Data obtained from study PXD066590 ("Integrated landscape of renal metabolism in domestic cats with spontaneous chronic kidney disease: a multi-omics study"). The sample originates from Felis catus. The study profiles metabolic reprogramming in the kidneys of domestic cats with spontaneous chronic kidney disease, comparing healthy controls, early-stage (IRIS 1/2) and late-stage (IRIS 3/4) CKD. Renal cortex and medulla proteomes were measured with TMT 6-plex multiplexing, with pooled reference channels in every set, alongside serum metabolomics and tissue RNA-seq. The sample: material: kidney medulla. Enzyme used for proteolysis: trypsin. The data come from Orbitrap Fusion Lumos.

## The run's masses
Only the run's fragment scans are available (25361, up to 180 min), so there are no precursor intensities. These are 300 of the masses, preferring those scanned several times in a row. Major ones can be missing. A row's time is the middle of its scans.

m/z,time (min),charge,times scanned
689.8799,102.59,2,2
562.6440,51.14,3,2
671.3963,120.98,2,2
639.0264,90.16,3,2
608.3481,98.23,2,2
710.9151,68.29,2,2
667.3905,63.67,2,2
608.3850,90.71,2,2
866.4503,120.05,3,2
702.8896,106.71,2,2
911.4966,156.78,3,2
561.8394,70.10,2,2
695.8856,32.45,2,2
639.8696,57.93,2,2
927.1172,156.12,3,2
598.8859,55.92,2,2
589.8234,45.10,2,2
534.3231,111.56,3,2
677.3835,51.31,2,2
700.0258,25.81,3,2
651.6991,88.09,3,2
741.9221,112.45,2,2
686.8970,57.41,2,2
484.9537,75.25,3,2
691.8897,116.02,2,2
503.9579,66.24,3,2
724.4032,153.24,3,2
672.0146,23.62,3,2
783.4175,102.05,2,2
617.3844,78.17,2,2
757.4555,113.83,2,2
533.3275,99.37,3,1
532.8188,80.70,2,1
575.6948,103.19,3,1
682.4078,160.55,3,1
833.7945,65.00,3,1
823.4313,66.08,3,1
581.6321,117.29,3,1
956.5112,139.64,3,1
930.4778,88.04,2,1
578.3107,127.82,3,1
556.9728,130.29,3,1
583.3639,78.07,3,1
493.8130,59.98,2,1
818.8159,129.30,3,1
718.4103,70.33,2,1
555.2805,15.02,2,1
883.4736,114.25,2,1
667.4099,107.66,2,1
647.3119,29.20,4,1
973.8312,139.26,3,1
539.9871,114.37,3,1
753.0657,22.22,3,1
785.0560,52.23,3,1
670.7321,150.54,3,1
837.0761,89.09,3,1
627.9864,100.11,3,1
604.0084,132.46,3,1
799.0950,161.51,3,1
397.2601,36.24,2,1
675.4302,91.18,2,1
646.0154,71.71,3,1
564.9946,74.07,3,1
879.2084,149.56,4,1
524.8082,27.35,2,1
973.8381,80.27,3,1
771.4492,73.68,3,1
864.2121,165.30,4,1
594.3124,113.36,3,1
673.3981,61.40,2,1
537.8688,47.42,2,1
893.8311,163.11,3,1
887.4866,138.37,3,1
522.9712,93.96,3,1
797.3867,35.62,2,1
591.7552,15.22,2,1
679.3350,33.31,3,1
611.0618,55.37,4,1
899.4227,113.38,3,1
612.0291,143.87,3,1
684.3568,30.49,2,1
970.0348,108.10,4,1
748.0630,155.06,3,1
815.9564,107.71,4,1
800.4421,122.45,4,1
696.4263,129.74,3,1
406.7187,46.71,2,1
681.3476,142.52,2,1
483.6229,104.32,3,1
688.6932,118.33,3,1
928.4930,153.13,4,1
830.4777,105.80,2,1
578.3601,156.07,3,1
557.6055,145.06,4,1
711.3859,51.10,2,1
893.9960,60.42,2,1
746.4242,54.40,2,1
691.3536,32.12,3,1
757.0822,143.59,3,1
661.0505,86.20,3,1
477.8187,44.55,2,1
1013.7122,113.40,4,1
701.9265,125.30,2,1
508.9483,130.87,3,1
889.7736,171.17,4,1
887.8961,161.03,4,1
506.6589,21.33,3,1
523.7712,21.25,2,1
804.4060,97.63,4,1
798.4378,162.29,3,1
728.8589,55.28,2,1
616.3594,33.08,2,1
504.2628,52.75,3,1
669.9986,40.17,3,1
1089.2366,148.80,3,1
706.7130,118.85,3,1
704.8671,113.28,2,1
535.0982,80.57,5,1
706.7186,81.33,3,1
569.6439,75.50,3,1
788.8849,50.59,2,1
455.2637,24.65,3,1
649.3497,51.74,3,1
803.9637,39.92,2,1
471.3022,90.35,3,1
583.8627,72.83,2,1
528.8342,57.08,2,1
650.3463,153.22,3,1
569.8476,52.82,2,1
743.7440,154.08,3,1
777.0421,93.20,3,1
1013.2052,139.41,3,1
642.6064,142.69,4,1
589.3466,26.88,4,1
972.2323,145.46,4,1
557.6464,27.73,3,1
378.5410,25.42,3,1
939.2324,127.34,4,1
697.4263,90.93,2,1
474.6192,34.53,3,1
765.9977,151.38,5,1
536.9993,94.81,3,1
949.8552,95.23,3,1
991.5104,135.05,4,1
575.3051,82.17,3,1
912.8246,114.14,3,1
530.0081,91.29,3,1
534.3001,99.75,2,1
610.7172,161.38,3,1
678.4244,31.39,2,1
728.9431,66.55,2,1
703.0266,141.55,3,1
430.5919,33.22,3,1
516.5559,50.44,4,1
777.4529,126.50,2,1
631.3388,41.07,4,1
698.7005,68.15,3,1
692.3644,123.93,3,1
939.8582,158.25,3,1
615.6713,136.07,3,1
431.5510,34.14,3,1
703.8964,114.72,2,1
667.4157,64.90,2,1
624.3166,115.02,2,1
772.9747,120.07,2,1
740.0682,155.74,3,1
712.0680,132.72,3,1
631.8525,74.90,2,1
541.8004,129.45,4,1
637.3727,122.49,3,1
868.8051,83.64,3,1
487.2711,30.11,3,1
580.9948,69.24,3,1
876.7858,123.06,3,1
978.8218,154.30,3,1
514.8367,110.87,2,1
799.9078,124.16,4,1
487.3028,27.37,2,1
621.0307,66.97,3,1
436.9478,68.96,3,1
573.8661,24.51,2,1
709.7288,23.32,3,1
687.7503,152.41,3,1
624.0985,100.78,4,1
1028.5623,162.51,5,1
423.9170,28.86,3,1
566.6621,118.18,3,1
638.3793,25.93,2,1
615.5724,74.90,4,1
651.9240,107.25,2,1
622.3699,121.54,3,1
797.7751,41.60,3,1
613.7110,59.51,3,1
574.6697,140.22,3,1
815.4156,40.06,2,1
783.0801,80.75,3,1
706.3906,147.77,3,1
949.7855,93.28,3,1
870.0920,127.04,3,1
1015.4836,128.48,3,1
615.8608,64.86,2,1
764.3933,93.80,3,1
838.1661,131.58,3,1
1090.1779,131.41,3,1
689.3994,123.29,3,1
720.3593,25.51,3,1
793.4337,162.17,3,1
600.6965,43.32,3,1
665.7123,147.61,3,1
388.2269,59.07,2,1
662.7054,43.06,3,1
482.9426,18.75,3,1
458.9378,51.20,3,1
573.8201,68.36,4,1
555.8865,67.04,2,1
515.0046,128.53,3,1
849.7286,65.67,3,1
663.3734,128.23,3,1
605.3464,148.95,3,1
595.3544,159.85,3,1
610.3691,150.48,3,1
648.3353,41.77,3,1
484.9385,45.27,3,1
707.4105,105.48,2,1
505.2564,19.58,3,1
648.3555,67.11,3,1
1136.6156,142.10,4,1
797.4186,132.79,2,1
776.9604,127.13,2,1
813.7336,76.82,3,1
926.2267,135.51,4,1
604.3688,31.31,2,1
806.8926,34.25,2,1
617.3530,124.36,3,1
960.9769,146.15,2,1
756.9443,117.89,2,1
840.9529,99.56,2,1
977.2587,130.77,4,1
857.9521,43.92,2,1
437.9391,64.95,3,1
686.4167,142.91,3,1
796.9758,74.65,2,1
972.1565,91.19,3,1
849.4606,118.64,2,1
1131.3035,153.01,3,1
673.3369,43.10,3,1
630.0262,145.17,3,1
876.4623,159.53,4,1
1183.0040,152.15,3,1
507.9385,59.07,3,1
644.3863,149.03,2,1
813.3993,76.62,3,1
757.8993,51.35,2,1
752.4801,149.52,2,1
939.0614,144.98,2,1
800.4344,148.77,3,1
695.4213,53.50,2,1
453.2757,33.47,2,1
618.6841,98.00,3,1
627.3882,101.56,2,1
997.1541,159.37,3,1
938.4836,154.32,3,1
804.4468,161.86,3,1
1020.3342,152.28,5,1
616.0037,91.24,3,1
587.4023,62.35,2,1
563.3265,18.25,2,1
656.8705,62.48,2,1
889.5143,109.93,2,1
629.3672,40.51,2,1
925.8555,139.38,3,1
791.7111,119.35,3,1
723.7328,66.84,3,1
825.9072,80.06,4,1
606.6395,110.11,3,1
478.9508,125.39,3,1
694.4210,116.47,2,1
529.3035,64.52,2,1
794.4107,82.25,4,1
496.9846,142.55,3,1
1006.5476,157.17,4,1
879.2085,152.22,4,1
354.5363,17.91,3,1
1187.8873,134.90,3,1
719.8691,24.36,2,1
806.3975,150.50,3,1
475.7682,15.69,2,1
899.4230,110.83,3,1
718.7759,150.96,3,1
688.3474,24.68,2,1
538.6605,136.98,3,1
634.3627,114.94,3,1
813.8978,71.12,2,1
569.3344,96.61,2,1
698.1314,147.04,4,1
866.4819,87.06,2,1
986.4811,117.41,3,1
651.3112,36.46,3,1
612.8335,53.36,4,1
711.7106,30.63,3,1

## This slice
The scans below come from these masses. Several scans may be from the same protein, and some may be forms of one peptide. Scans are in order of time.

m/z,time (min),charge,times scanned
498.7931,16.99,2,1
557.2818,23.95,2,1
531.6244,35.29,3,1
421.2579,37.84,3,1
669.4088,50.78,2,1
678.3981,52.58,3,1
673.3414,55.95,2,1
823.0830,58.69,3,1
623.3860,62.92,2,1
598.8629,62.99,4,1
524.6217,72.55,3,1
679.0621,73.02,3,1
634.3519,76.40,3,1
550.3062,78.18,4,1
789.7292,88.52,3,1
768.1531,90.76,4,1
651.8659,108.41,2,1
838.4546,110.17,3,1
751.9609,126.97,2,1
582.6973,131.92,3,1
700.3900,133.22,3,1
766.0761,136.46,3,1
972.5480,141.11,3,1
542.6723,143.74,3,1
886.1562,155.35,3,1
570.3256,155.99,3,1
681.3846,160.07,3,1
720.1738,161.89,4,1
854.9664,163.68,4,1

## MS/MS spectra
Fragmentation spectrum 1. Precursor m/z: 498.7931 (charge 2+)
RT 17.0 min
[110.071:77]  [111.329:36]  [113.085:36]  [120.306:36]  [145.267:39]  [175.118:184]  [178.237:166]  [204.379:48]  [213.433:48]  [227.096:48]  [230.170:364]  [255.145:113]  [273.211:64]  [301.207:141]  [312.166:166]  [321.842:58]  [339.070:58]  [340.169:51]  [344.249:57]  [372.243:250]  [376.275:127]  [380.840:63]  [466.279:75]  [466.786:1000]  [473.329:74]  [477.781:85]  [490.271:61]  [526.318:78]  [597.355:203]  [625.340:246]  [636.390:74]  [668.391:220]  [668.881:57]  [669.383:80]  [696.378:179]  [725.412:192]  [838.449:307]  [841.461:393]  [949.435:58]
Peak annotations:
- 175.12: y1
- 625.34: y7
- 696.38: y8
- 301.21: b1
- 372.24: b2
- 526.32: b4
- 597.36: b5
- 668.39: b6
- 725.41: b7
- 255.15: y2-17
- 312.17: y3-17
- 273.21: a1
- 344.25: a2
- 230.17: intact tag
Leading candidate: [TMT6plex]-AAPGAAGPR (prob. 0.99)
Source protein: H15 domain-containing protein (H1-10, A0ABI7WWL9)

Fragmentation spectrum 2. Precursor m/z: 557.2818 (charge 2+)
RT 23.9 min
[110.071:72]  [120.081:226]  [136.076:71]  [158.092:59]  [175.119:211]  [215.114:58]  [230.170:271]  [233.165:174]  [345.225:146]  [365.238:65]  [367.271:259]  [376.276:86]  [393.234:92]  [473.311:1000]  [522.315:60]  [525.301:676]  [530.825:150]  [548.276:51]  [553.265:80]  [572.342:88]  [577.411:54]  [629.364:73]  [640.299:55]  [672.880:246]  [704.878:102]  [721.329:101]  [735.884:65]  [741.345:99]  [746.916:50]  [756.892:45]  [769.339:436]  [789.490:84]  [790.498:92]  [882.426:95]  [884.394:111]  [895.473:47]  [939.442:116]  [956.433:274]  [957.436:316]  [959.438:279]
Peak annotations:
- 175.12: y1
- 345.23: y3
- 721.33: y6
- 393.23: b1
- 553.27: b2
- 640.30: b3
- 769.34: b4
- 882.43: b5
- 939.44: b6
- 158.09: y1-17
- 215.11: y2-17
- 365.24: a1
- 741.35: a4
- 548.28: parent-18^2
- 136.08: imm(Y)
- 230.17: intact tag
Leading candidate: [TMT6plex]-YC[Carbamidomethyl]SEIGR (prob. 0.99)
Source protein: Glutathione hydrolase (GGT1, A0ABI7Z0N0)

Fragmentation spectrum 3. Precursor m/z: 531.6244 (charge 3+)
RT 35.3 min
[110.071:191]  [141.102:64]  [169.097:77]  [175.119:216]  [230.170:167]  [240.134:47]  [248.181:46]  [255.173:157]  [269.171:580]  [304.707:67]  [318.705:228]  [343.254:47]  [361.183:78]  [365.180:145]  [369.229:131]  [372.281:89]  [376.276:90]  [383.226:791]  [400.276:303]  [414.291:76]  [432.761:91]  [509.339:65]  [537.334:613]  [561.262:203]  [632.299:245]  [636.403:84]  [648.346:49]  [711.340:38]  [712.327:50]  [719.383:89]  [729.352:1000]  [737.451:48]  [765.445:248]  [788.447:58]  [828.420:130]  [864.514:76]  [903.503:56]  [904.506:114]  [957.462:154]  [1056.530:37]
Peak annotations:
- 175.12: y1
- 361.18: y3
- 561.26: y5
- 632.30: y6
- 729.35: y7
- 365.18: y7^2
- 828.42: y8
- 957.46: y9
- 1056.53: y10
- 400.28: b2
- 537.33: b3
- 269.17: b3^2
- 636.40: b4
- 318.71: b4^2
- 765.45: b5
- 383.23: b5^2
- 864.51: b6
- 432.76: b6^2
- 711.34: y7-18
- 712.33: y7-17
- 372.28: a2
- 509.34: a3
- 737.45: a5
- 141.10: internal-PA-28
- 169.10: internal-PA
- 240.13: internal-PAA
- 110.07: imm(H)
- 230.17: intact tag
Leading candidate: [TMT6plex]-GIHVEVPAAEADR (prob. 0.99)
Source protein: Electron transfer flavoprotein subunit beta (Etfb, M3VZA6)

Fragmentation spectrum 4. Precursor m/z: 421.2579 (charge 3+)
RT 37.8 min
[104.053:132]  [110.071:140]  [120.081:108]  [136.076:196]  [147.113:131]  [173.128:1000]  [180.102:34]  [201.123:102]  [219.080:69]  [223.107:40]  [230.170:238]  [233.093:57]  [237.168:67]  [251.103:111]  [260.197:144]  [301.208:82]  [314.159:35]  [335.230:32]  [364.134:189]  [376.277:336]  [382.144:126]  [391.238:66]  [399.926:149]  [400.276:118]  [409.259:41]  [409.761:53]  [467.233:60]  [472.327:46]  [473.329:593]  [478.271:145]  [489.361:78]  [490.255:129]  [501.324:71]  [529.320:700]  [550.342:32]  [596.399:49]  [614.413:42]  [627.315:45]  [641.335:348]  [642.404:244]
Peak annotations:
- 376.28: y1
- 473.33: y2
- 237.17: y2^2
- 301.21: b1
- 400.28: b2
- 529.32: b3
- 642.40: b4
- 501.32: a3
- 614.41: a4
- 399.93: parent-64^3
- 104.05: imm(M)
- 230.17: intact tag
Leading candidate: [TMT6plex]-AVEIM[Oxidation]PK[TMT6plex] (prob. 0.99)
Source protein: Gelsolin (GSN, A0ABI7X3H6)

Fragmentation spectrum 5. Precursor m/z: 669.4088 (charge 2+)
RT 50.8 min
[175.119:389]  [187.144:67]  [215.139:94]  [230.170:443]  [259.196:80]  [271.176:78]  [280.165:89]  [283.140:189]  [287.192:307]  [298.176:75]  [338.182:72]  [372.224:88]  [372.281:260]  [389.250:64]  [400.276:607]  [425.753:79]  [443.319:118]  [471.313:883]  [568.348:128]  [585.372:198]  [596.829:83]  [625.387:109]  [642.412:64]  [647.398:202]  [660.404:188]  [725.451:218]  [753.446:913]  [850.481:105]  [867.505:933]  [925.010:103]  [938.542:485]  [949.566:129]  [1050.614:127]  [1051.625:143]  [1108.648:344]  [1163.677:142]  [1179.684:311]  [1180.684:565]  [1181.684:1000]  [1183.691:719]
Peak annotations:
- 175.12: y1
- 389.25: y3
- 585.37: y5
- 867.51: y8
- 938.54: y9
- 1051.63: y10
- 287.19: b1
- 400.28: b2
- 471.31: b3
- 625.39: b5
- 753.45: b6
- 949.57: b8
- 1050.61: b9
- 271.18: y2-17
- 372.22: y3-17
- 568.35: y5-17
- 850.48: y8-17
- 259.20: a1
- 372.28: a2
- 443.32: a3
- 725.45: a6
- 660.40: parent-18^2
- 187.14: internal-TL-28
- 215.14: internal-TL
- 280.17: internal-PVT-18
- 283.14: internal-PGQ
- 298.18: internal-PVT
- 230.17: intact tag
Leading candidate: [TMT6plex]-GLAPGQPVTLR (prob. 0.99)
Source protein: Acyl-CoA thioesterase 2 (LOC101092274, A0ABI8A1C5)

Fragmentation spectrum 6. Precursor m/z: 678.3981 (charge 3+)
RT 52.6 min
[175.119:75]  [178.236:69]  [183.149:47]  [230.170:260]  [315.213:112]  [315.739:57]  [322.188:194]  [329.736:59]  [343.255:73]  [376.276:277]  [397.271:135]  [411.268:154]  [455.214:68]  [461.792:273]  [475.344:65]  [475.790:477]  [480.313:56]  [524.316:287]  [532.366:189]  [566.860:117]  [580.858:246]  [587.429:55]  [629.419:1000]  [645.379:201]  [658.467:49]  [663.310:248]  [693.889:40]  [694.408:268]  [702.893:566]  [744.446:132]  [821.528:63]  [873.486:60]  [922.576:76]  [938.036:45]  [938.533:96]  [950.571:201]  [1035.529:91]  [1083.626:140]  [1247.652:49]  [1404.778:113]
Peak annotations:
- 376.28: y1
- 475.34: y2
- 532.37: y3
- 629.42: y4
- 315.21: y4^2
- 744.45: y5
- 873.49: y6
- 1083.63: y8
- 587.43: b1
- 658.47: b2
- 329.74: b2^2
- 821.53: b3
- 411.27: b3^2
- 950.57: b4
- 475.79: b4^2
- 524.32: b5^2
- 580.86: b6^2
- 645.38: b7^2
- 1404.78: b8
- 702.89: b8^2
- 693.89: b8-18^2
- 922.58: a4
- 455.21: internal-PLED
- 230.17: intact tag
Leading candidate: [TMT6plex]-K[TMT6plex]AYEPLEDPGVK[TMT6plex] (prob. 0.99)
Source protein: Transaldolase (TALDO1, A0ABI7W701)

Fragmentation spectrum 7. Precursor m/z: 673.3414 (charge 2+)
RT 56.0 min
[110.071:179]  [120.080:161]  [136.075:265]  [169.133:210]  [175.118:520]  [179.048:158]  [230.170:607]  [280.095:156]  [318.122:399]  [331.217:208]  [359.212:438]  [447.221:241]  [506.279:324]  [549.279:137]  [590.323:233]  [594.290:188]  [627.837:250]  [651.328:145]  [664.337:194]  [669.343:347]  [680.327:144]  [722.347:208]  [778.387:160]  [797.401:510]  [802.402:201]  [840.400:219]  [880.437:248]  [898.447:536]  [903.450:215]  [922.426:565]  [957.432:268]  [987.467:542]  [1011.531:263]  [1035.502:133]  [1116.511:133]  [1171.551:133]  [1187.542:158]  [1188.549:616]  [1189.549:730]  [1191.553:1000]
Peak annotations:
- 175.12: y1
- 549.28: y4
- 840.40: y6
- 987.47: y7
- 359.21: b1
- 506.28: b2
- 669.34: b3
- 797.40: b4
- 898.45: b5
- 1011.53: b6
- 1171.55: b7
- 318.12: y2-17
- 651.33: b3-18
- 880.44: b5-18
- 331.22: a1
- 664.34: parent-18^2
- 120.08: imm(F)
- 136.08: imm(Y)
- 230.17: intact tag
Leading candidate: [TMT6plex]-EFYQTLC[Carbamidomethyl]R (prob. 0.99)
Source protein: a variant or close relative of BD-FAE-like domain-containing protein (AFMID, A0ABI7ZWC9)

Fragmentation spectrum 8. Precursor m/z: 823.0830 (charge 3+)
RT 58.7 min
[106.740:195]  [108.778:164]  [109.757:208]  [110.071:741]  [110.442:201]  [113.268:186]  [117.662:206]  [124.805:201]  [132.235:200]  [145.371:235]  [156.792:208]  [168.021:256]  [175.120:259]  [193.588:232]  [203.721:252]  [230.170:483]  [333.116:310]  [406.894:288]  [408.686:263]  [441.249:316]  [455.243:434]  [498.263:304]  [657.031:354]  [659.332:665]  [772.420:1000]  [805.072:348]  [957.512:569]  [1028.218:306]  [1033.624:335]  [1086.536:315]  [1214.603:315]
Peak annotations:
- 175.12: y1
- 957.51: y9
- 1086.54: y10
- 1214.60: y11
- 659.33: b3
- 772.42: b4
- 455.24: b5^2
- 110.07: imm(H)
- 230.17: intact tag
Leading candidate: [TMT6plex]-ENWLHSQQQEAEQQAALAR with an M+1 precursor (prob. 0.90)
Source protein: Calponin-homology (CH) domain-containing protein (SMTN, A0ABI7ZSC8)

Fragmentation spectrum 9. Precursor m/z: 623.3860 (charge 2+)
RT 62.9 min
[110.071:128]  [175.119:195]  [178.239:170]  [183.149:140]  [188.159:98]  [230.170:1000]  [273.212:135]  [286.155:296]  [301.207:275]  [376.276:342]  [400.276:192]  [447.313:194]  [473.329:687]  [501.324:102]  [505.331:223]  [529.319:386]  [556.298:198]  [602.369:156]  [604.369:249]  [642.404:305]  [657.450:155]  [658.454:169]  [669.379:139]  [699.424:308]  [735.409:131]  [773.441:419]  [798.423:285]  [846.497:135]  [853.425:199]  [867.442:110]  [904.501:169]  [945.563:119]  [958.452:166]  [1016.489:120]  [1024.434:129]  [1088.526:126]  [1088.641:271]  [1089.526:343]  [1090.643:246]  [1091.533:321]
Relative to scan 4, this peptide measures about 15.99 Da lighter. Recurring here: that scan's b1, b2, b3, b4, y1 and y2.
Peak annotations:
- 376.28: y1
- 473.33: y2
- 604.37: y3
- 846.50: y5
- 945.56: y6
- 301.21: b1
- 400.28: b2
- 529.32: b3
- 642.40: b4
- 773.44: b5
- 273.21: a1
- 501.32: a3
- 230.17: intact tag
Leading candidate: [TMT6plex]-AVEIMPK[TMT6plex] (prob. 0.99)
Source protein: Gelsolin (GSN, A0ABI7X3H6)

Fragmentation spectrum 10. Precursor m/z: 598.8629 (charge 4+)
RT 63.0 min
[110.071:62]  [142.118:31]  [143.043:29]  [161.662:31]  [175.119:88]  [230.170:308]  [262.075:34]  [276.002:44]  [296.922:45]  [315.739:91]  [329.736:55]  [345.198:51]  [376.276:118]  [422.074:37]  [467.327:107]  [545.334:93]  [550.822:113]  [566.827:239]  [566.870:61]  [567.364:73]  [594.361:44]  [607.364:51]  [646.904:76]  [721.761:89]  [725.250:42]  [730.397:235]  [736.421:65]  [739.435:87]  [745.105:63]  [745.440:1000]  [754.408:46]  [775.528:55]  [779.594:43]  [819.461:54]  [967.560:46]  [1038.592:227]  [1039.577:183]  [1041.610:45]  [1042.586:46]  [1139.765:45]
Peak annotations:
- 376.28: y1
- 467.33: y4^2
- 646.90: y7^2
- 819.46: y10^2
- 329.74: b2^2
- 550.82: b6^2
- 607.36: b7^2
- 730.40: b9^2
- 594.36: parent-18^4
- 230.17: intact tag
Leading candidate: [TMT6plex]-AK[TMT6plex]PSEELMDISK[TMT6plex]K[TMT6plex] (prob. 0.99)
Source protein: Carboxylesterase 5A (CES5A, Q8I034)

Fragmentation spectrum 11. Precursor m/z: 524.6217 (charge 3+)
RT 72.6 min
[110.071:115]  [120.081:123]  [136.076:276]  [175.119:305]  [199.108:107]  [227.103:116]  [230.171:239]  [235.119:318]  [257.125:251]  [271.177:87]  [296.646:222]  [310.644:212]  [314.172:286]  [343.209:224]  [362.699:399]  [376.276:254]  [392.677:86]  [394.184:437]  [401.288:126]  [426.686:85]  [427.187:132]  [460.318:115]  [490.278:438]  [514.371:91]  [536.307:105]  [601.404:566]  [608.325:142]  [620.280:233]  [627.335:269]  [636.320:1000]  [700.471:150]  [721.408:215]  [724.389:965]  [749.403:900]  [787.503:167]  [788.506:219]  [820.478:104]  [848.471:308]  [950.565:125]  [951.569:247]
Peak annotations:
- 175.12: y1
- 343.21: y3
- 490.28: y4
- 627.34: y5
- 314.17: y5^2
- 724.39: y6
- 362.70: y6^2
- 636.32: b4
- 749.40: b5
- 848.47: b6
- 608.33: a4
- 721.41: a5
- 820.48: a6
- 235.12: internal-PH
- 110.07: imm(H)
- 120.08: imm(F)
- 136.08: imm(Y)
- 230.17: intact tag
Leading candidate: [TMT6plex]-YGGELVPHFPAR (prob. 0.99)
Source protein: Calponin-homology (CH) domain-containing protein (FLNB, A0ABI7YC43)

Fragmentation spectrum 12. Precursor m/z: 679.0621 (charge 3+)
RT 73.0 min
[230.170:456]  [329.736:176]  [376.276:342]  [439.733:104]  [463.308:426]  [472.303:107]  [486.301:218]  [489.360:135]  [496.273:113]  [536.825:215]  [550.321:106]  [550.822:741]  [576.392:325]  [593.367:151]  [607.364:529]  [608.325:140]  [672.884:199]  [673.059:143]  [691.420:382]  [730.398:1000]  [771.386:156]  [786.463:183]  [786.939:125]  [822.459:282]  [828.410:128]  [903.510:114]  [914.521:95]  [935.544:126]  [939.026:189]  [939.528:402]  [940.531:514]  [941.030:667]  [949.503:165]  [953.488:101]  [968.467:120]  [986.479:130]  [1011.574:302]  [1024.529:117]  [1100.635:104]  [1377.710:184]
Against scan 10, this peptide measures about 357.26 Da lighter. Shared peaks include that scan's b2^2, b6^2, b7^2, b9^2 and y1.
Peak annotations:
- 376.28: y1
- 463.31: y2
- 576.39: y3
- 691.42: y4
- 822.46: y5
- 935.54: y6
- 1377.71: y10
- 329.74: b2^2
- 486.30: b5^2
- 1100.64: b6
- 550.82: b6^2
- 607.36: b7^2
- 672.88: b8^2
- 730.40: b9^2
- 786.94: b10^2
- 673.06: parent-18^3
- 230.17: intact tag
Leading candidate: [TMT6plex]-AK[TMT6plex]PSEELMDISK[TMT6plex] (prob. 0.99)
Source protein: Carboxylesterase 5A (CES5A, Q8I034)

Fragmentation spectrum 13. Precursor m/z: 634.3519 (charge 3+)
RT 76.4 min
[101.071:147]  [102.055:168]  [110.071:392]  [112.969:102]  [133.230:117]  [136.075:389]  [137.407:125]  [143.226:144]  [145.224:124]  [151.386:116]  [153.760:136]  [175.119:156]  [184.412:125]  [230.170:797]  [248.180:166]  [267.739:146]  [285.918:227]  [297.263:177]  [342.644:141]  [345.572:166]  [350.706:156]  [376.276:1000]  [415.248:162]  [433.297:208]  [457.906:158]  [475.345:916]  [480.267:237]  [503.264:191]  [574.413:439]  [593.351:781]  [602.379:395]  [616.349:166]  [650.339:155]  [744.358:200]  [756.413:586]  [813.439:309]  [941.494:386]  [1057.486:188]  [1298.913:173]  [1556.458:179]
Peak annotations:
- 376.28: y1
- 475.35: y2
- 574.41: y3
- 480.27: b2
- 593.35: b3
- 756.41: b4
- 813.44: b5
- 941.49: b6
- 101.07: imm(Q)
- 102.06: imm(E)
- 136.08: imm(Y)
- 230.17: intact tag
Leading candidate: [TMT6plex]-SYLYGQEEQVVK[TMT6plex] (prob. 0.99)
Source protein: IQ motif containing GTPase activating protein 2 (IQGAP2, A0ABI7Z515)

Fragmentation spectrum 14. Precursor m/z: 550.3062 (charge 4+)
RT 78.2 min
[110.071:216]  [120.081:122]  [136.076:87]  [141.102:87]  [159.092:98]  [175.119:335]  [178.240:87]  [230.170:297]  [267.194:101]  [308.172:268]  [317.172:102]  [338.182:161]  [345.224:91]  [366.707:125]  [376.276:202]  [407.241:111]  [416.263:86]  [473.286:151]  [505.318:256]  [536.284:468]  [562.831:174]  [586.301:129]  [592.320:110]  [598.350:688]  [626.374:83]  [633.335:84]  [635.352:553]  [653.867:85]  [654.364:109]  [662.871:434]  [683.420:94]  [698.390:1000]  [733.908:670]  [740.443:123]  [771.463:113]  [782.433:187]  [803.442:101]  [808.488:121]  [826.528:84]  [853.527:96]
Peak annotations:
- 175.12: y1
- 345.22: y3
- 473.29: y4
- 683.42: y6
- 740.44: y7
- 853.53: y8
- 505.32: y9^2
- 562.83: y10^2
- 598.35: y11^2
- 662.87: y12^2
- 698.39: y13^2
- 733.91: y14^2
- 782.43: y15^2
- 308.17: b3
- 407.24: b4
- 536.28: b5
- 635.35: b6
- 366.71: b7^2
- 803.44: b8
- 653.87: y12-18^2
- 654.36: y12-17^2
- 110.07: imm(H)
Leading candidate: GIHVEVPAAEADRLGPLQVAR (prob. 0.99)
Source protein: Electron transfer flavoprotein subunit beta (Etfb, M3VZA6)

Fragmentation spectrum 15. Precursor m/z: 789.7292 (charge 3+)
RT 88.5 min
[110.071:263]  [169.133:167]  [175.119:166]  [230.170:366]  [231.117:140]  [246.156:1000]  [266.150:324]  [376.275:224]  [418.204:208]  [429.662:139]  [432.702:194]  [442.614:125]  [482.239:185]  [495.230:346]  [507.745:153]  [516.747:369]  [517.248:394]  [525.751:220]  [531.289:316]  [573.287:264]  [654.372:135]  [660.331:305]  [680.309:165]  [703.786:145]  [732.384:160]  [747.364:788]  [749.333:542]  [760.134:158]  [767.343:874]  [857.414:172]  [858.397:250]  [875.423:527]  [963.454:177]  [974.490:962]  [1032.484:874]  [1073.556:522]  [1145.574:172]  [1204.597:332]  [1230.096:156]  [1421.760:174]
Peak annotations:
- 175.12: y1
- 246.16: y2
- 418.20: y4
- 531.29: y5
- 266.15: y5^2
- 660.33: y6
- 747.36: y7
- 875.42: y8
- 974.49: y9
- 1073.56: y10
- 1204.60: y11
- 495.23: b5
- 680.31: b7
- 767.34: b8
- 432.70: b9^2
- 482.24: b10^2
- 525.75: b11^2
- 857.41: y8-18
- 858.40: y8-17
- 749.33: b8-18
- 1032.48: b11-18
- 516.75: b11-18^2
- 1145.57: b12-18
- 573.29: b12-18^2
- 231.12: internal-MV
- 110.07: imm(H)
- 517.25: b11-18^2 13C
Leading candidate: NGSHVANSPVSIMVVQSEIGDAR (prob. 0.99)
Source protein: Calponin-homology (CH) domain-containing protein (FLNB, A0ABI7YC43)

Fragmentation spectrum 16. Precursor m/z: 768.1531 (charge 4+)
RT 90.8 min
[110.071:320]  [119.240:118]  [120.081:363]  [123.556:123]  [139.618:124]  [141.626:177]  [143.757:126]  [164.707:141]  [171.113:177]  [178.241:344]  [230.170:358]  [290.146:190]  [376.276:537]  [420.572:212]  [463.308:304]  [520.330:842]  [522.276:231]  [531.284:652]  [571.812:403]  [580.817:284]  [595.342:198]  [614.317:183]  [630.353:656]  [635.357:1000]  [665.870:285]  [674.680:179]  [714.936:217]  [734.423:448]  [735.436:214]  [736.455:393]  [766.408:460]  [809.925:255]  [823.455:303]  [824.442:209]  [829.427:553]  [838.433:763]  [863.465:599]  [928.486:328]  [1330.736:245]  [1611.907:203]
Peak annotations:
- 376.28: y1
- 463.31: y2
- 520.33: y3
- 635.36: y4
- 734.42: y5
- 863.47: y6
- 595.34: b3
- 823.46: b5
- 531.28: b7^2
- 580.82: b8^2
- 630.35: b9^2
- 420.57: b9^3
- 1330.74: b10
- 665.87: b10^2
- 766.41: b12^2
- 809.93: b13^2
- 838.43: b14^2
- 522.28: b7-18^2
- 571.81: b8-18^2
- 829.43: b14-18^2
- 928.49: b16-18^2
- 171.11: internal-VA
- 110.07: imm(H)
- 120.08: imm(F)
- 230.17: intact tag
Leading candidate: [TMT6plex]-LHDEVHTVVASNSGPTFSVEVDGSK[TMT6plex] (prob. 0.99)
Source protein: Propionyl-CoA carboxylase alpha chain, mitochondrial (PCCA, A0ABI7WMA6)

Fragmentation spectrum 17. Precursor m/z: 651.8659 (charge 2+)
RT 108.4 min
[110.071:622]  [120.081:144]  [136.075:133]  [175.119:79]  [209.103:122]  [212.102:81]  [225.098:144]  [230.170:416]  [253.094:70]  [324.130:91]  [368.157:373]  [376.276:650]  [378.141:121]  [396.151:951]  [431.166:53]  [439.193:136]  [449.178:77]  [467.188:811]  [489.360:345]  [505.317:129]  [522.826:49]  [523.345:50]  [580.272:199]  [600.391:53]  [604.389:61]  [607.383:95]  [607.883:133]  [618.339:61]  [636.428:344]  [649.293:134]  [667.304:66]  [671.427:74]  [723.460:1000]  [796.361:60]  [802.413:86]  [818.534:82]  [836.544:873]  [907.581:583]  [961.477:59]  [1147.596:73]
Peak annotations:
- 376.28: y1
- 489.36: y2
- 636.43: y3
- 723.46: y4
- 836.54: y5
- 907.58: y6
- 522.83: y7^2
- 396.15: b3
- 467.19: b4
- 580.27: b5
- 667.30: b6
- 818.53: y5-18
- 378.14: b3-18
- 449.18: b4-18
- 649.29: b6-18
- 796.36: b7-18
- 368.16: a3
- 439.19: a4
- 209.10: internal-HA
- 225.10: internal-DH-28
- 253.09: internal-DH
- 324.13: internal-DHA
- 110.07: imm(H)
- 120.08: imm(F)
- 230.17: intact tag
Leading candidate: [Acetyl]-TDHALSFLK[TMT6plex] (prob. 0.99)
Source protein: ADP/ATP translocase (SLC25A4, A0ABI7X1I6)

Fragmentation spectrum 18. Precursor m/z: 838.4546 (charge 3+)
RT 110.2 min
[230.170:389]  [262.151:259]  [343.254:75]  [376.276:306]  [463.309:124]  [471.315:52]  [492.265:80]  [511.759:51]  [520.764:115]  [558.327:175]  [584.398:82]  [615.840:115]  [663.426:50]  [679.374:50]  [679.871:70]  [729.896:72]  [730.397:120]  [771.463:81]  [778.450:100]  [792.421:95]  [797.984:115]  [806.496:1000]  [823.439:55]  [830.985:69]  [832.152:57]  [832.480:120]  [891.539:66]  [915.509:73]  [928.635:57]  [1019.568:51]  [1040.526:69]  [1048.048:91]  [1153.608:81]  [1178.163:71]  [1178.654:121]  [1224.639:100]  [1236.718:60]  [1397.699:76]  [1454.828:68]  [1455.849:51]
Peak annotations:
- 376.28: y1
- 463.31: y2
- 663.43: y4
- 778.45: y5
- 891.54: y6
- 1040.53: b8
- 520.76: b8^2
- 1153.61: b9
- 1224.64: b10
- 511.76: b8-18^2
- 230.17: intact tag
Leading candidate: [TMT6plex]-GHLSEETGIAPSDVLDTVSK[TMT6plex] (prob. 0.90)
Source protein: HBS1-like protein (HBS1L, A0ABI7X7N3)

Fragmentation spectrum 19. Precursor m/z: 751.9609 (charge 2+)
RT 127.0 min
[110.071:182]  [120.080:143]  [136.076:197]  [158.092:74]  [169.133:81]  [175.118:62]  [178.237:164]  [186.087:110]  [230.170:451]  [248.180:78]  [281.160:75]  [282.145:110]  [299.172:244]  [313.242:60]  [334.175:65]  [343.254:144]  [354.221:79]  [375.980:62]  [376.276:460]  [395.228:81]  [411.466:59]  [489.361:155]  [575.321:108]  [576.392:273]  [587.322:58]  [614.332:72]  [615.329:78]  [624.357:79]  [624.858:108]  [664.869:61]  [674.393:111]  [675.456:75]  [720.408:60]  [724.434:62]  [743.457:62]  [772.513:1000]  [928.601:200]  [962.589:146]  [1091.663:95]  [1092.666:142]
Peak annotations:
- 376.28: y1
- 489.36: y2
- 576.39: y3
- 675.46: y4
- 772.51: y5
- 928.60: y7
- 1091.66: y8
- 186.09: b2
- 299.17: b3
- 575.32: b5
- 281.16: b3-18
- 282.15: b3-17
- 395.23: b4-17
- 614.33: b6-18
- 158.09: a2
- 743.46: parent-17^2
- 334.18: internal-LYG
- 136.08: imm(Y)
- 230.17: intact tag
Leading candidate: QGLLYGVPVSLK[TMT6plex] (prob. 0.99)
Source protein: fatty acid amide hydrolase (FAAH, A0ABI8A8D0)

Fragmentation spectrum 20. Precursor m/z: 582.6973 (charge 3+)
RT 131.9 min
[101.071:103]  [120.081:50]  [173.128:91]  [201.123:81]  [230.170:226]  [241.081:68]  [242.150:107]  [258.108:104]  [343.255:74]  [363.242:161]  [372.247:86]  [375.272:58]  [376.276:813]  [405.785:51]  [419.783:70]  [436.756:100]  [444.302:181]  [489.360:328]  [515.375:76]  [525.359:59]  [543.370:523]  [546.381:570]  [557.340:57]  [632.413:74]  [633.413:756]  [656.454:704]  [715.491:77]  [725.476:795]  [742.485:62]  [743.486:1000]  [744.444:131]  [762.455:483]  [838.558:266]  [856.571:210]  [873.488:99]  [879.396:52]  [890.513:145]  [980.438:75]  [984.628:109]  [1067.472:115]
Peak annotations:
- 376.28: y1
- 489.36: y2
- 546.38: y3
- 633.41: y4
- 762.46: y5
- 890.51: y6
- 343.26: b1
- 444.30: b2
- 543.37: b3
- 656.45: b4
- 743.49: b5
- 856.57: b6
- 984.63: b7
- 744.44: y5-18
- 873.49: y6-17
- 436.76: y6-18^2
- 525.36: b3-18
- 725.48: b5-18
- 838.56: b6-18
- 515.38: a3
- 715.49: a5
- 173.13: internal-TV-28
- 201.12: internal-TV
- 242.15: internal-LQ
- 258.11: internal-QE
- 101.07: imm(Q)
- 230.17: intact tag
Leading candidate: [TMT6plex]-LTVLSLQESGLK[TMT6plex] (prob. 0.99)
Source protein: Calponin-homology (CH) domain-containing protein (FLNB, A0ABI7YC43)

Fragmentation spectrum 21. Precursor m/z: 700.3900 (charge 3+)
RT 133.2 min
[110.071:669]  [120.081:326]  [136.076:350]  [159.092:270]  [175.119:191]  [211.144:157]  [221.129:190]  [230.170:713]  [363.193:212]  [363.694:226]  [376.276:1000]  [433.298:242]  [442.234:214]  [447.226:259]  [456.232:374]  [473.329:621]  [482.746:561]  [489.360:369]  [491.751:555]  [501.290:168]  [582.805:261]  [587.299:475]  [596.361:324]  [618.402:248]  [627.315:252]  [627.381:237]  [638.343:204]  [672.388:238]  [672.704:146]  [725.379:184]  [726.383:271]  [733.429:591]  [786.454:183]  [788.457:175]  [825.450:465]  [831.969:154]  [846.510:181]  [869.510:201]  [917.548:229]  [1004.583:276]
Peak annotations:
- 376.28: y1
- 489.36: y2
- 618.40: y3
- 733.43: y4
- 846.51: y5
- 917.55: y6
- 1004.58: y7
- 501.29: b3
- 638.34: b4
- 725.38: b5
- 363.19: b5^2
- 456.23: b6^2
- 491.75: b7^2
- 447.23: b6-18^2
- 482.75: b7-18^2
- 582.81: b9-18^2
- 110.07: imm(H)
- 159.09: imm(W)
- 230.17: intact tag
Leading candidate: [TMT6plex]-VDGHSWALSAIDELK[TMT6plex] (prob. 0.99)
Source protein: Nucleoporin 155 (NUP155, A0ABI7ZY25)

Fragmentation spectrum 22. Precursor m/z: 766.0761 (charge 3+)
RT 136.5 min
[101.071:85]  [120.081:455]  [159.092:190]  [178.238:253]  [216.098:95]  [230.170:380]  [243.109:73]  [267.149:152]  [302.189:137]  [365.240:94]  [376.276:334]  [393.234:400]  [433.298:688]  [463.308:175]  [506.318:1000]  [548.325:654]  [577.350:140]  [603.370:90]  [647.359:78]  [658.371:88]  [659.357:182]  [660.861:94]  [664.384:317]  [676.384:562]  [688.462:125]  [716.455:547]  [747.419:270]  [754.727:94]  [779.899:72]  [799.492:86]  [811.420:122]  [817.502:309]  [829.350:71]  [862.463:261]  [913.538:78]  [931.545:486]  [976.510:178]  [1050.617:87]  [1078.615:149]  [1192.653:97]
Peak annotations:
- 376.28: y1
- 433.30: y2
- 548.33: y3
- 676.38: y4
- 862.46: y5
- 976.51: y6
- 393.23: b1
- 506.32: b2
- 603.37: b3
- 716.46: b4
- 817.50: b5
- 931.55: b6
- 1078.62: b7
- 1192.65: b8
- 658.37: y4-18
- 659.36: y4-17
- 799.49: b5-18
- 913.54: b6-18
- 365.24: a1
- 688.46: a4
- 1050.62: a7
- 216.10: internal-TN
- 243.11: internal-NQ
- 101.07: imm(Q)
- 120.08: imm(F)
- 159.09: imm(W)
- 230.17: intact tag
Leading candidate: [TMT6plex]-YLPITNFNQNWQDGK[TMT6plex] (prob. 0.99)
Source protein: Calponin-homology (CH) domain-containing protein (FLNB, A0ABI7YC43)

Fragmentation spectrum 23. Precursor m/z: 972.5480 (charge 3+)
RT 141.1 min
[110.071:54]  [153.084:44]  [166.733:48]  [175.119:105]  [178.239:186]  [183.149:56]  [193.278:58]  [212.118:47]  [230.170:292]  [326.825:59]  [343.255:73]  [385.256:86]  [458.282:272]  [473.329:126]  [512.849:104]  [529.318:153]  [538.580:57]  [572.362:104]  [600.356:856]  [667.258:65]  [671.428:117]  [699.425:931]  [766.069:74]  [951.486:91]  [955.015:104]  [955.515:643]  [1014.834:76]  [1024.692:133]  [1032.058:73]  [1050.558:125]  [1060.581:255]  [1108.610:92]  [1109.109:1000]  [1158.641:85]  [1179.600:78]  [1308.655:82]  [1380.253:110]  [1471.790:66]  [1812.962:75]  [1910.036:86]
Peak annotations:
- 175.12: y1
- 385.26: y3
- 951.49: y8
- 1050.56: y9
- 1179.60: y10
- 1308.66: y11
- 1812.96: y13
- 1910.04: y14
- 955.52: y14^2
- 1060.58: y16^2
- 1109.11: y17^2
- 343.26: b1
- 458.28: b2
- 529.32: b3
- 600.36: b4
- 699.43: b5
- 1158.64: b17^2
- 572.36: a4
- 671.43: a5
- 230.17: intact tag
Leading candidate: [TMT6plex]-LDAAVPPLPFK[TMT6plex]EEVYTSSQPLR (prob. 0.99)
Source protein: fatty acid amide hydrolase (FAAH, A0ABI8A8D0)

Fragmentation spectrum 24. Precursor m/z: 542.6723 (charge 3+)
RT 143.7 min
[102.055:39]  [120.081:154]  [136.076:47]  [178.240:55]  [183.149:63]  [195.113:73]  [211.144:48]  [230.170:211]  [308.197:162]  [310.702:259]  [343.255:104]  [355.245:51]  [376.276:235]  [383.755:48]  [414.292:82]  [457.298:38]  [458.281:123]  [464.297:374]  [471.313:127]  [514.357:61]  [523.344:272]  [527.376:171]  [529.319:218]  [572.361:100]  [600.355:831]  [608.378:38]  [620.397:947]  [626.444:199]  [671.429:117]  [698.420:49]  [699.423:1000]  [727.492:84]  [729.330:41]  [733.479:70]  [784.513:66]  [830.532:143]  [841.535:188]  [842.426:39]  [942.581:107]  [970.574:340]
Relative to scan 23, the neutral mass is about 1289.63 Da lighter. The peaks in common include scan 23's b1, b2, b3, b4 and b5. Shifted by that mass, divided by the ion's charge: that scan's y13 to 523.34 (y2 here), y14 to 620.40 (y3 here), y14^2 to 310.70 (y3^2 here), y17^2 to 464.30 (y6^2 here).
Peak annotations:
- 376.28: y1
- 523.34: y2
- 620.40: y3
- 310.70: y3^2
- 733.48: y4
- 830.53: y5
- 464.30: y6^2
- 343.26: b1
- 458.28: b2
- 529.32: b3
- 600.36: b4
- 699.42: b5
- 572.36: a4
- 671.43: a5
- 183.15: internal-PL-28
- 195.11: internal-PP
- 211.14: internal-PL
- 308.20: internal-PPL
- 120.08: imm(F)
- 230.17: intact tag
Leading candidate: [TMT6plex]-LDAAVPPLPFK[TMT6plex] (prob. 0.99)
Source protein: fatty acid amide hydrolase (FAAH, A0ABI8A8D0)

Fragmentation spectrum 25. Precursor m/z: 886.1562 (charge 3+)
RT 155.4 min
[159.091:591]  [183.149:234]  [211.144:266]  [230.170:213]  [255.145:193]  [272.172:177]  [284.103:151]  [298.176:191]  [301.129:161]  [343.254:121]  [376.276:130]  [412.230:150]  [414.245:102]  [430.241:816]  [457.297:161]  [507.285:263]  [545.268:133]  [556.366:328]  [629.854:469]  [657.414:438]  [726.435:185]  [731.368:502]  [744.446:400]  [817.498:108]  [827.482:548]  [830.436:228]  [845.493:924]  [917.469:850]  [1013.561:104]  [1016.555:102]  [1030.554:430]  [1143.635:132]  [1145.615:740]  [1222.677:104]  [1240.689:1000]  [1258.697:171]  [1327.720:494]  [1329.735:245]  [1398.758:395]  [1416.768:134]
Peak annotations:
- 272.17: y2
- 430.24: y4
- 545.27: y5
- 731.37: y7
- 830.44: y8
- 917.47: y9
- 1030.55: y10
- 1143.64: y11
- 1240.69: y12
- 1327.72: y13
- 1398.76: y14
- 343.25: b1
- 457.30: b2
- 556.37: b3
- 657.41: b4
- 744.45: b5
- 845.49: b6
- 1145.62: b8
- 1258.70: b9
- 1329.74: b10
- 1416.77: b11
- 255.15: y2-17
- 412.23: y4-18
- 1222.68: y12-18
- 726.44: b5-18
- 827.48: b6-18
- 1013.56: b7-18
- 817.50: a6
- 183.15: internal-PL-28
- 211.14: internal-PL
- 298.18: internal-SPL
- 301.13: internal-WN
- 159.09: imm(W)
- 230.17: intact tag
Leading candidate: [TMT6plex]-LNVTSTWNLASPLLSVSVDGTPR (prob. 0.99)
Source protein: Propionyl-CoA carboxylase alpha chain, mitochondrial (PCCA, A0ABI7WMA6)

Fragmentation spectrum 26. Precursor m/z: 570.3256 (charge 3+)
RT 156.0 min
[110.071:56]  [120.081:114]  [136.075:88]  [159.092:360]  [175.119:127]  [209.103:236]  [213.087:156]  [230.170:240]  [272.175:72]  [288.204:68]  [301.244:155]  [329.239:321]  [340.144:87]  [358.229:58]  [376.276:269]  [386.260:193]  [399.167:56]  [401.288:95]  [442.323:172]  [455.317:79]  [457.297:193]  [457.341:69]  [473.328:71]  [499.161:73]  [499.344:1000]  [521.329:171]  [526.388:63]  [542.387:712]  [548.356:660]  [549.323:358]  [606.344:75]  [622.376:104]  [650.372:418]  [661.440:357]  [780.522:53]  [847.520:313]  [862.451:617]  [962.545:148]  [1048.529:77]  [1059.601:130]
Peak annotations:
- 175.12: y1
- 288.20: y2
- 401.29: y3
- 548.36: y4
- 661.44: y5
- 847.52: y6
- 962.55: y7
- 1059.60: y8
- 329.24: b1
- 386.26: b2
- 549.32: b3
- 650.37: b4
- 862.45: b6
- 1048.53: b7
- 301.24: a1
- 521.33: a3
- 622.38: a4
- 213.09: internal-PD
- 399.17: internal-PDW
- 120.08: imm(F)
- 136.08: imm(Y)
- 159.09: imm(W)
- 230.17: intact tag
Leading candidate: [TMT6plex]-VGYTPDWIFLLR (prob. 0.99)
Source protein: Clathrin heavy chain (CLTC, A0ABI7Z5T9)

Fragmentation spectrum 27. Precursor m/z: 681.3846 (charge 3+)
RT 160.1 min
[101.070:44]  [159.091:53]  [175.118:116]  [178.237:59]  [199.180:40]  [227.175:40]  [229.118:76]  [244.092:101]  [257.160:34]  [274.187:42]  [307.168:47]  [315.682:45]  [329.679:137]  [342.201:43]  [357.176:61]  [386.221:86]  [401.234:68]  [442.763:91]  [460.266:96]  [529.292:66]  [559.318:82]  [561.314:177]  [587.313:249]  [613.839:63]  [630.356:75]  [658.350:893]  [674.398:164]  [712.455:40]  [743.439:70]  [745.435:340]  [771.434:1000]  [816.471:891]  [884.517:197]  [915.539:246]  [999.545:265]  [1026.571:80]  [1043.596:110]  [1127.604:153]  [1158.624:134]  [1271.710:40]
Peak annotations:
- 175.12: y1
- 274.19: y2
- 460.27: y3
- 561.31: y4
- 674.40: y5
- 745.44: y6
- 816.47: y7
- 915.54: y8
- 1043.60: y9
- 1158.62: y10
- 1271.71: y11
- 401.23: b2
- 587.31: b3
- 658.35: b4
- 771.43: b5
- 884.52: b6
- 999.55: b7
- 1127.60: b8
- 257.16: y2-17
- 1026.57: y9-17
- 559.32: a3
- 630.36: a4
- 743.44: a5
- 199.18: internal-LL-28
- 227.18: internal-LL
- 229.12: internal-LD
- 244.09: internal-DQ
- 342.20: internal-LLD
- 357.18: internal-LDQ
- 101.07: imm(Q)
- 159.09: imm(W)
Leading candidate: [TMT6plex]-GNWALLDQVAALTWVR (prob. 0.99)
Source protein: Carboxylesterase 5A (CES5A, Q8I034)

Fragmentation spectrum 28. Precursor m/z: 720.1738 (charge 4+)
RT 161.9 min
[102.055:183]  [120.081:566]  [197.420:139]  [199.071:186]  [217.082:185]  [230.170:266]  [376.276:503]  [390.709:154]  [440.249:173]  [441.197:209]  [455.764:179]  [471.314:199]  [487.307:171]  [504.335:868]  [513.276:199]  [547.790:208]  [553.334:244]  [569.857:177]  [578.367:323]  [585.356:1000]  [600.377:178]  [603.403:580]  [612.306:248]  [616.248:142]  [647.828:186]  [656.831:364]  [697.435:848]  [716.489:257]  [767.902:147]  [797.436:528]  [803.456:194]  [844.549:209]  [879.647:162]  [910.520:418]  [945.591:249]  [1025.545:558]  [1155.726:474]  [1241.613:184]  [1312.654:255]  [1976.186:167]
Peak annotations:
- 376.28: y1
- 504.34: y2
- 603.40: y3
- 716.49: y4
- 844.55: y5
- 945.59: y6
- 1155.73: y8
- 578.37: y8^2
- 471.31: b2
- 585.36: b3
- 797.44: b5
- 910.52: b6
- 1025.55: b7
- 1241.61: b9
- 1312.65: b10
- 487.31: y2-17
- 569.86: y8-17^2
- 199.07: internal-SE-18
- 217.08: internal-SE
- 440.25: internal-PLTQ
- 441.20: internal-PDLD
- 553.33: internal-PLTQL
- 102.06: imm(E)
- 230.17: intact tag
Leading candidate: [TMT6plex]-LQNPDLDSEALLALPLTQLVQK[TMT6plex] (prob. 0.99)
Source protein: fatty acid amide hydrolase (FAAH, A0ABI8A8D0)

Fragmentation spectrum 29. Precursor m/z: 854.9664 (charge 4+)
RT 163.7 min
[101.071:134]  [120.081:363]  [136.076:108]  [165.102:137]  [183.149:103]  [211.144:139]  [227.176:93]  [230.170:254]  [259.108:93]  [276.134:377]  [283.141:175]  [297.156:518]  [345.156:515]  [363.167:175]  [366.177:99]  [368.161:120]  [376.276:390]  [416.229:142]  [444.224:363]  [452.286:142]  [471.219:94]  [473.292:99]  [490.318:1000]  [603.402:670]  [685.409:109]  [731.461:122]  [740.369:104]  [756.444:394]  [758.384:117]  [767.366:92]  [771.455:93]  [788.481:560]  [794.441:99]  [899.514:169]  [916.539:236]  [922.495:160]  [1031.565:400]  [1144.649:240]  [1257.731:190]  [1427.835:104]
Peak annotations:
- 376.28: y1
- 490.32: y2
- 603.40: y3
- 731.46: y4
- 788.48: y5
- 916.54: y6
- 1031.57: y7
- 1144.65: y8
- 1257.73: y9
- 1427.84: y11
- 276.13: b2
- 363.17: b3
- 758.38: b7
- 473.29: y2-17
- 771.46: y5-17
- 899.51: y6-17
- 259.11: b2-17
- 345.16: b3-18
- 444.22: b4-18
- 740.37: b7-18
- 183.15: internal-PL-28
- 211.14: internal-PL
- 227.18: internal-LL
- 283.14: internal-QPG
- 297.16: internal-PAQ
- 368.16: internal-YFG
- 452.29: internal-PLLQ
- 471.22: internal-PGQTS
- 101.07: imm(Q)
- 120.08: imm(F)
- 136.08: imm(Y)
- 230.17: intact tag
Leading candidate: FQSVPAQPGQTSPLLQYFGILLDQGQLNK[TMT6plex] (prob. 0.90)
Source protein: Clathrin heavy chain (CLTC, A0ABI7Z5T9)

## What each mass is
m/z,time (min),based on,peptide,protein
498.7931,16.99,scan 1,[TMT6plex]-AAPGAAGPR,H1-10
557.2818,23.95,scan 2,[TMT6plex]-YC[Carbamidomethyl]SEIGR,GGT1
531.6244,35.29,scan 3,[TMT6plex]-GIHVEVPAAEADR,Etfb
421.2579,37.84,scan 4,[TMT6plex]-AVEIM[Oxidation]PK[TMT6plex],GSN
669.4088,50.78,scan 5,[TMT6plex]-GLAPGQPVTLR,Acyl-CoA thioesterase 2 (A0ABI8A1C5)
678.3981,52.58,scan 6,[TMT6plex]-K[TMT6plex]AYEPLEDPGVK[TMT6plex],TALDO1
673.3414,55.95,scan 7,[TMT6plex]-EFYQTLC[Carbamidomethyl]R,a variant or close relative of AFMID
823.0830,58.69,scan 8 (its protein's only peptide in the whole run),[TMT6plex]-ENWLHSQQQEAEQQAALAR with an M+1 precursor,SMTN (rests on one peptide)
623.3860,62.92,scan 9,[TMT6plex]-AVEIMPK[TMT6plex],GSN
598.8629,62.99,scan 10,[TMT6plex]-AK[TMT6plex]PSEELMDISK[TMT6plex]K[TMT6plex],CES5A
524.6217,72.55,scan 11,[TMT6plex]-YGGELVPHFPAR,FLNB
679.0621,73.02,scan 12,[TMT6plex]-AK[TMT6plex]PSEELMDISK[TMT6plex],CES5A
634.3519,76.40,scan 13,[TMT6plex]-SYLYGQEEQVVK[TMT6plex],IQGAP2
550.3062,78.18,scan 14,GIHVEVPAAEADRLGPLQVAR,Etfb
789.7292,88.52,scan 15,NGSHVANSPVSIMVVQSEIGDAR,FLNB
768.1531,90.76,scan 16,[TMT6plex]-LHDEVHTVVASNSGPTFSVEVDGSK[TMT6plex],PCCA
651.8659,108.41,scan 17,[Acetyl]-TDHALSFLK[TMT6plex],SLC25A4
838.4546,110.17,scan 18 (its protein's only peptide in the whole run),[TMT6plex]-GHLSEETGIAPSDVLDTVSK[TMT6plex],HBS1L (rests on one peptide)
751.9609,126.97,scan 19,QGLLYGVPVSLK[TMT6plex],FAAH
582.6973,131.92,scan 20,[TMT6plex]-LTVLSLQESGLK[TMT6plex],FLNB
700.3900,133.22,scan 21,[TMT6plex]-VDGHSWALSAIDELK[TMT6plex],NUP155
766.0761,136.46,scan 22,[TMT6plex]-YLPITNFNQNWQDGK[TMT6plex],FLNB
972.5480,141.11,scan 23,[TMT6plex]-LDAAVPPLPFK[TMT6plex]EEVYTSSQPLR,FAAH
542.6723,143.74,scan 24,[TMT6plex]-LDAAVPPLPFK[TMT6plex],FAAH
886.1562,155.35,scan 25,[TMT6plex]-LNVTSTWNLASPLLSVSVDGTPR,PCCA
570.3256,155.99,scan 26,[TMT6plex]-VGYTPDWIFLLR,CLTC
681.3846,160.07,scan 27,[TMT6plex]-GNWALLDQVAALTWVR,CES5A
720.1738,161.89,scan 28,[TMT6plex]-LQNPDLDSEALLALPLTQLVQK[TMT6plex],FAAH
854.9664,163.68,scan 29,FQSVPAQPGQTSPLLQYFGILLDQGQLNK[TMT6plex],CLTC

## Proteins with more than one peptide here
- Scans 3 and 14: 2 peptides of Electron transfer flavoprotein subunit beta (Etfb, M3VZA6). These scans cover residues 86-106 of its 255 residues.
- Scans 10, 12 and 27: 3 peptides of Carboxylesterase 5A (CES5A, Q8I034). These scans cover residues 192-207 and 295-307 of its 545 residues.
- Scans 11, 15, 20 and 22: 4 peptides of Calponin-homology (CH) domain-containing protein (FLNB, A0ABI7YC43). These scans cover residues 155-169, 1208-1219, 2012-2034 and 2321-2332 of its 2633 residues.
- Scans 16 and 25: 2 peptides of Propionyl-CoA carboxylase alpha chain, mitochondrial (PCCA, A0ABI7WMA6). These scans cover residues 571-618 of its 734 residues.
- Scans 19, 23, 24 and 28: 4 peptides of fatty acid amide hydrolase (FAAH, A0ABI8A8D0). These scans cover residues 149-170, 216-227 and 390-411 of its 664 residues.
- Scans 26 and 29: 2 peptides of Clathrin heavy chain (CLTC, A0ABI7Z5T9). These scans cover residues 401-429 and 508-519 of its 1682 residues.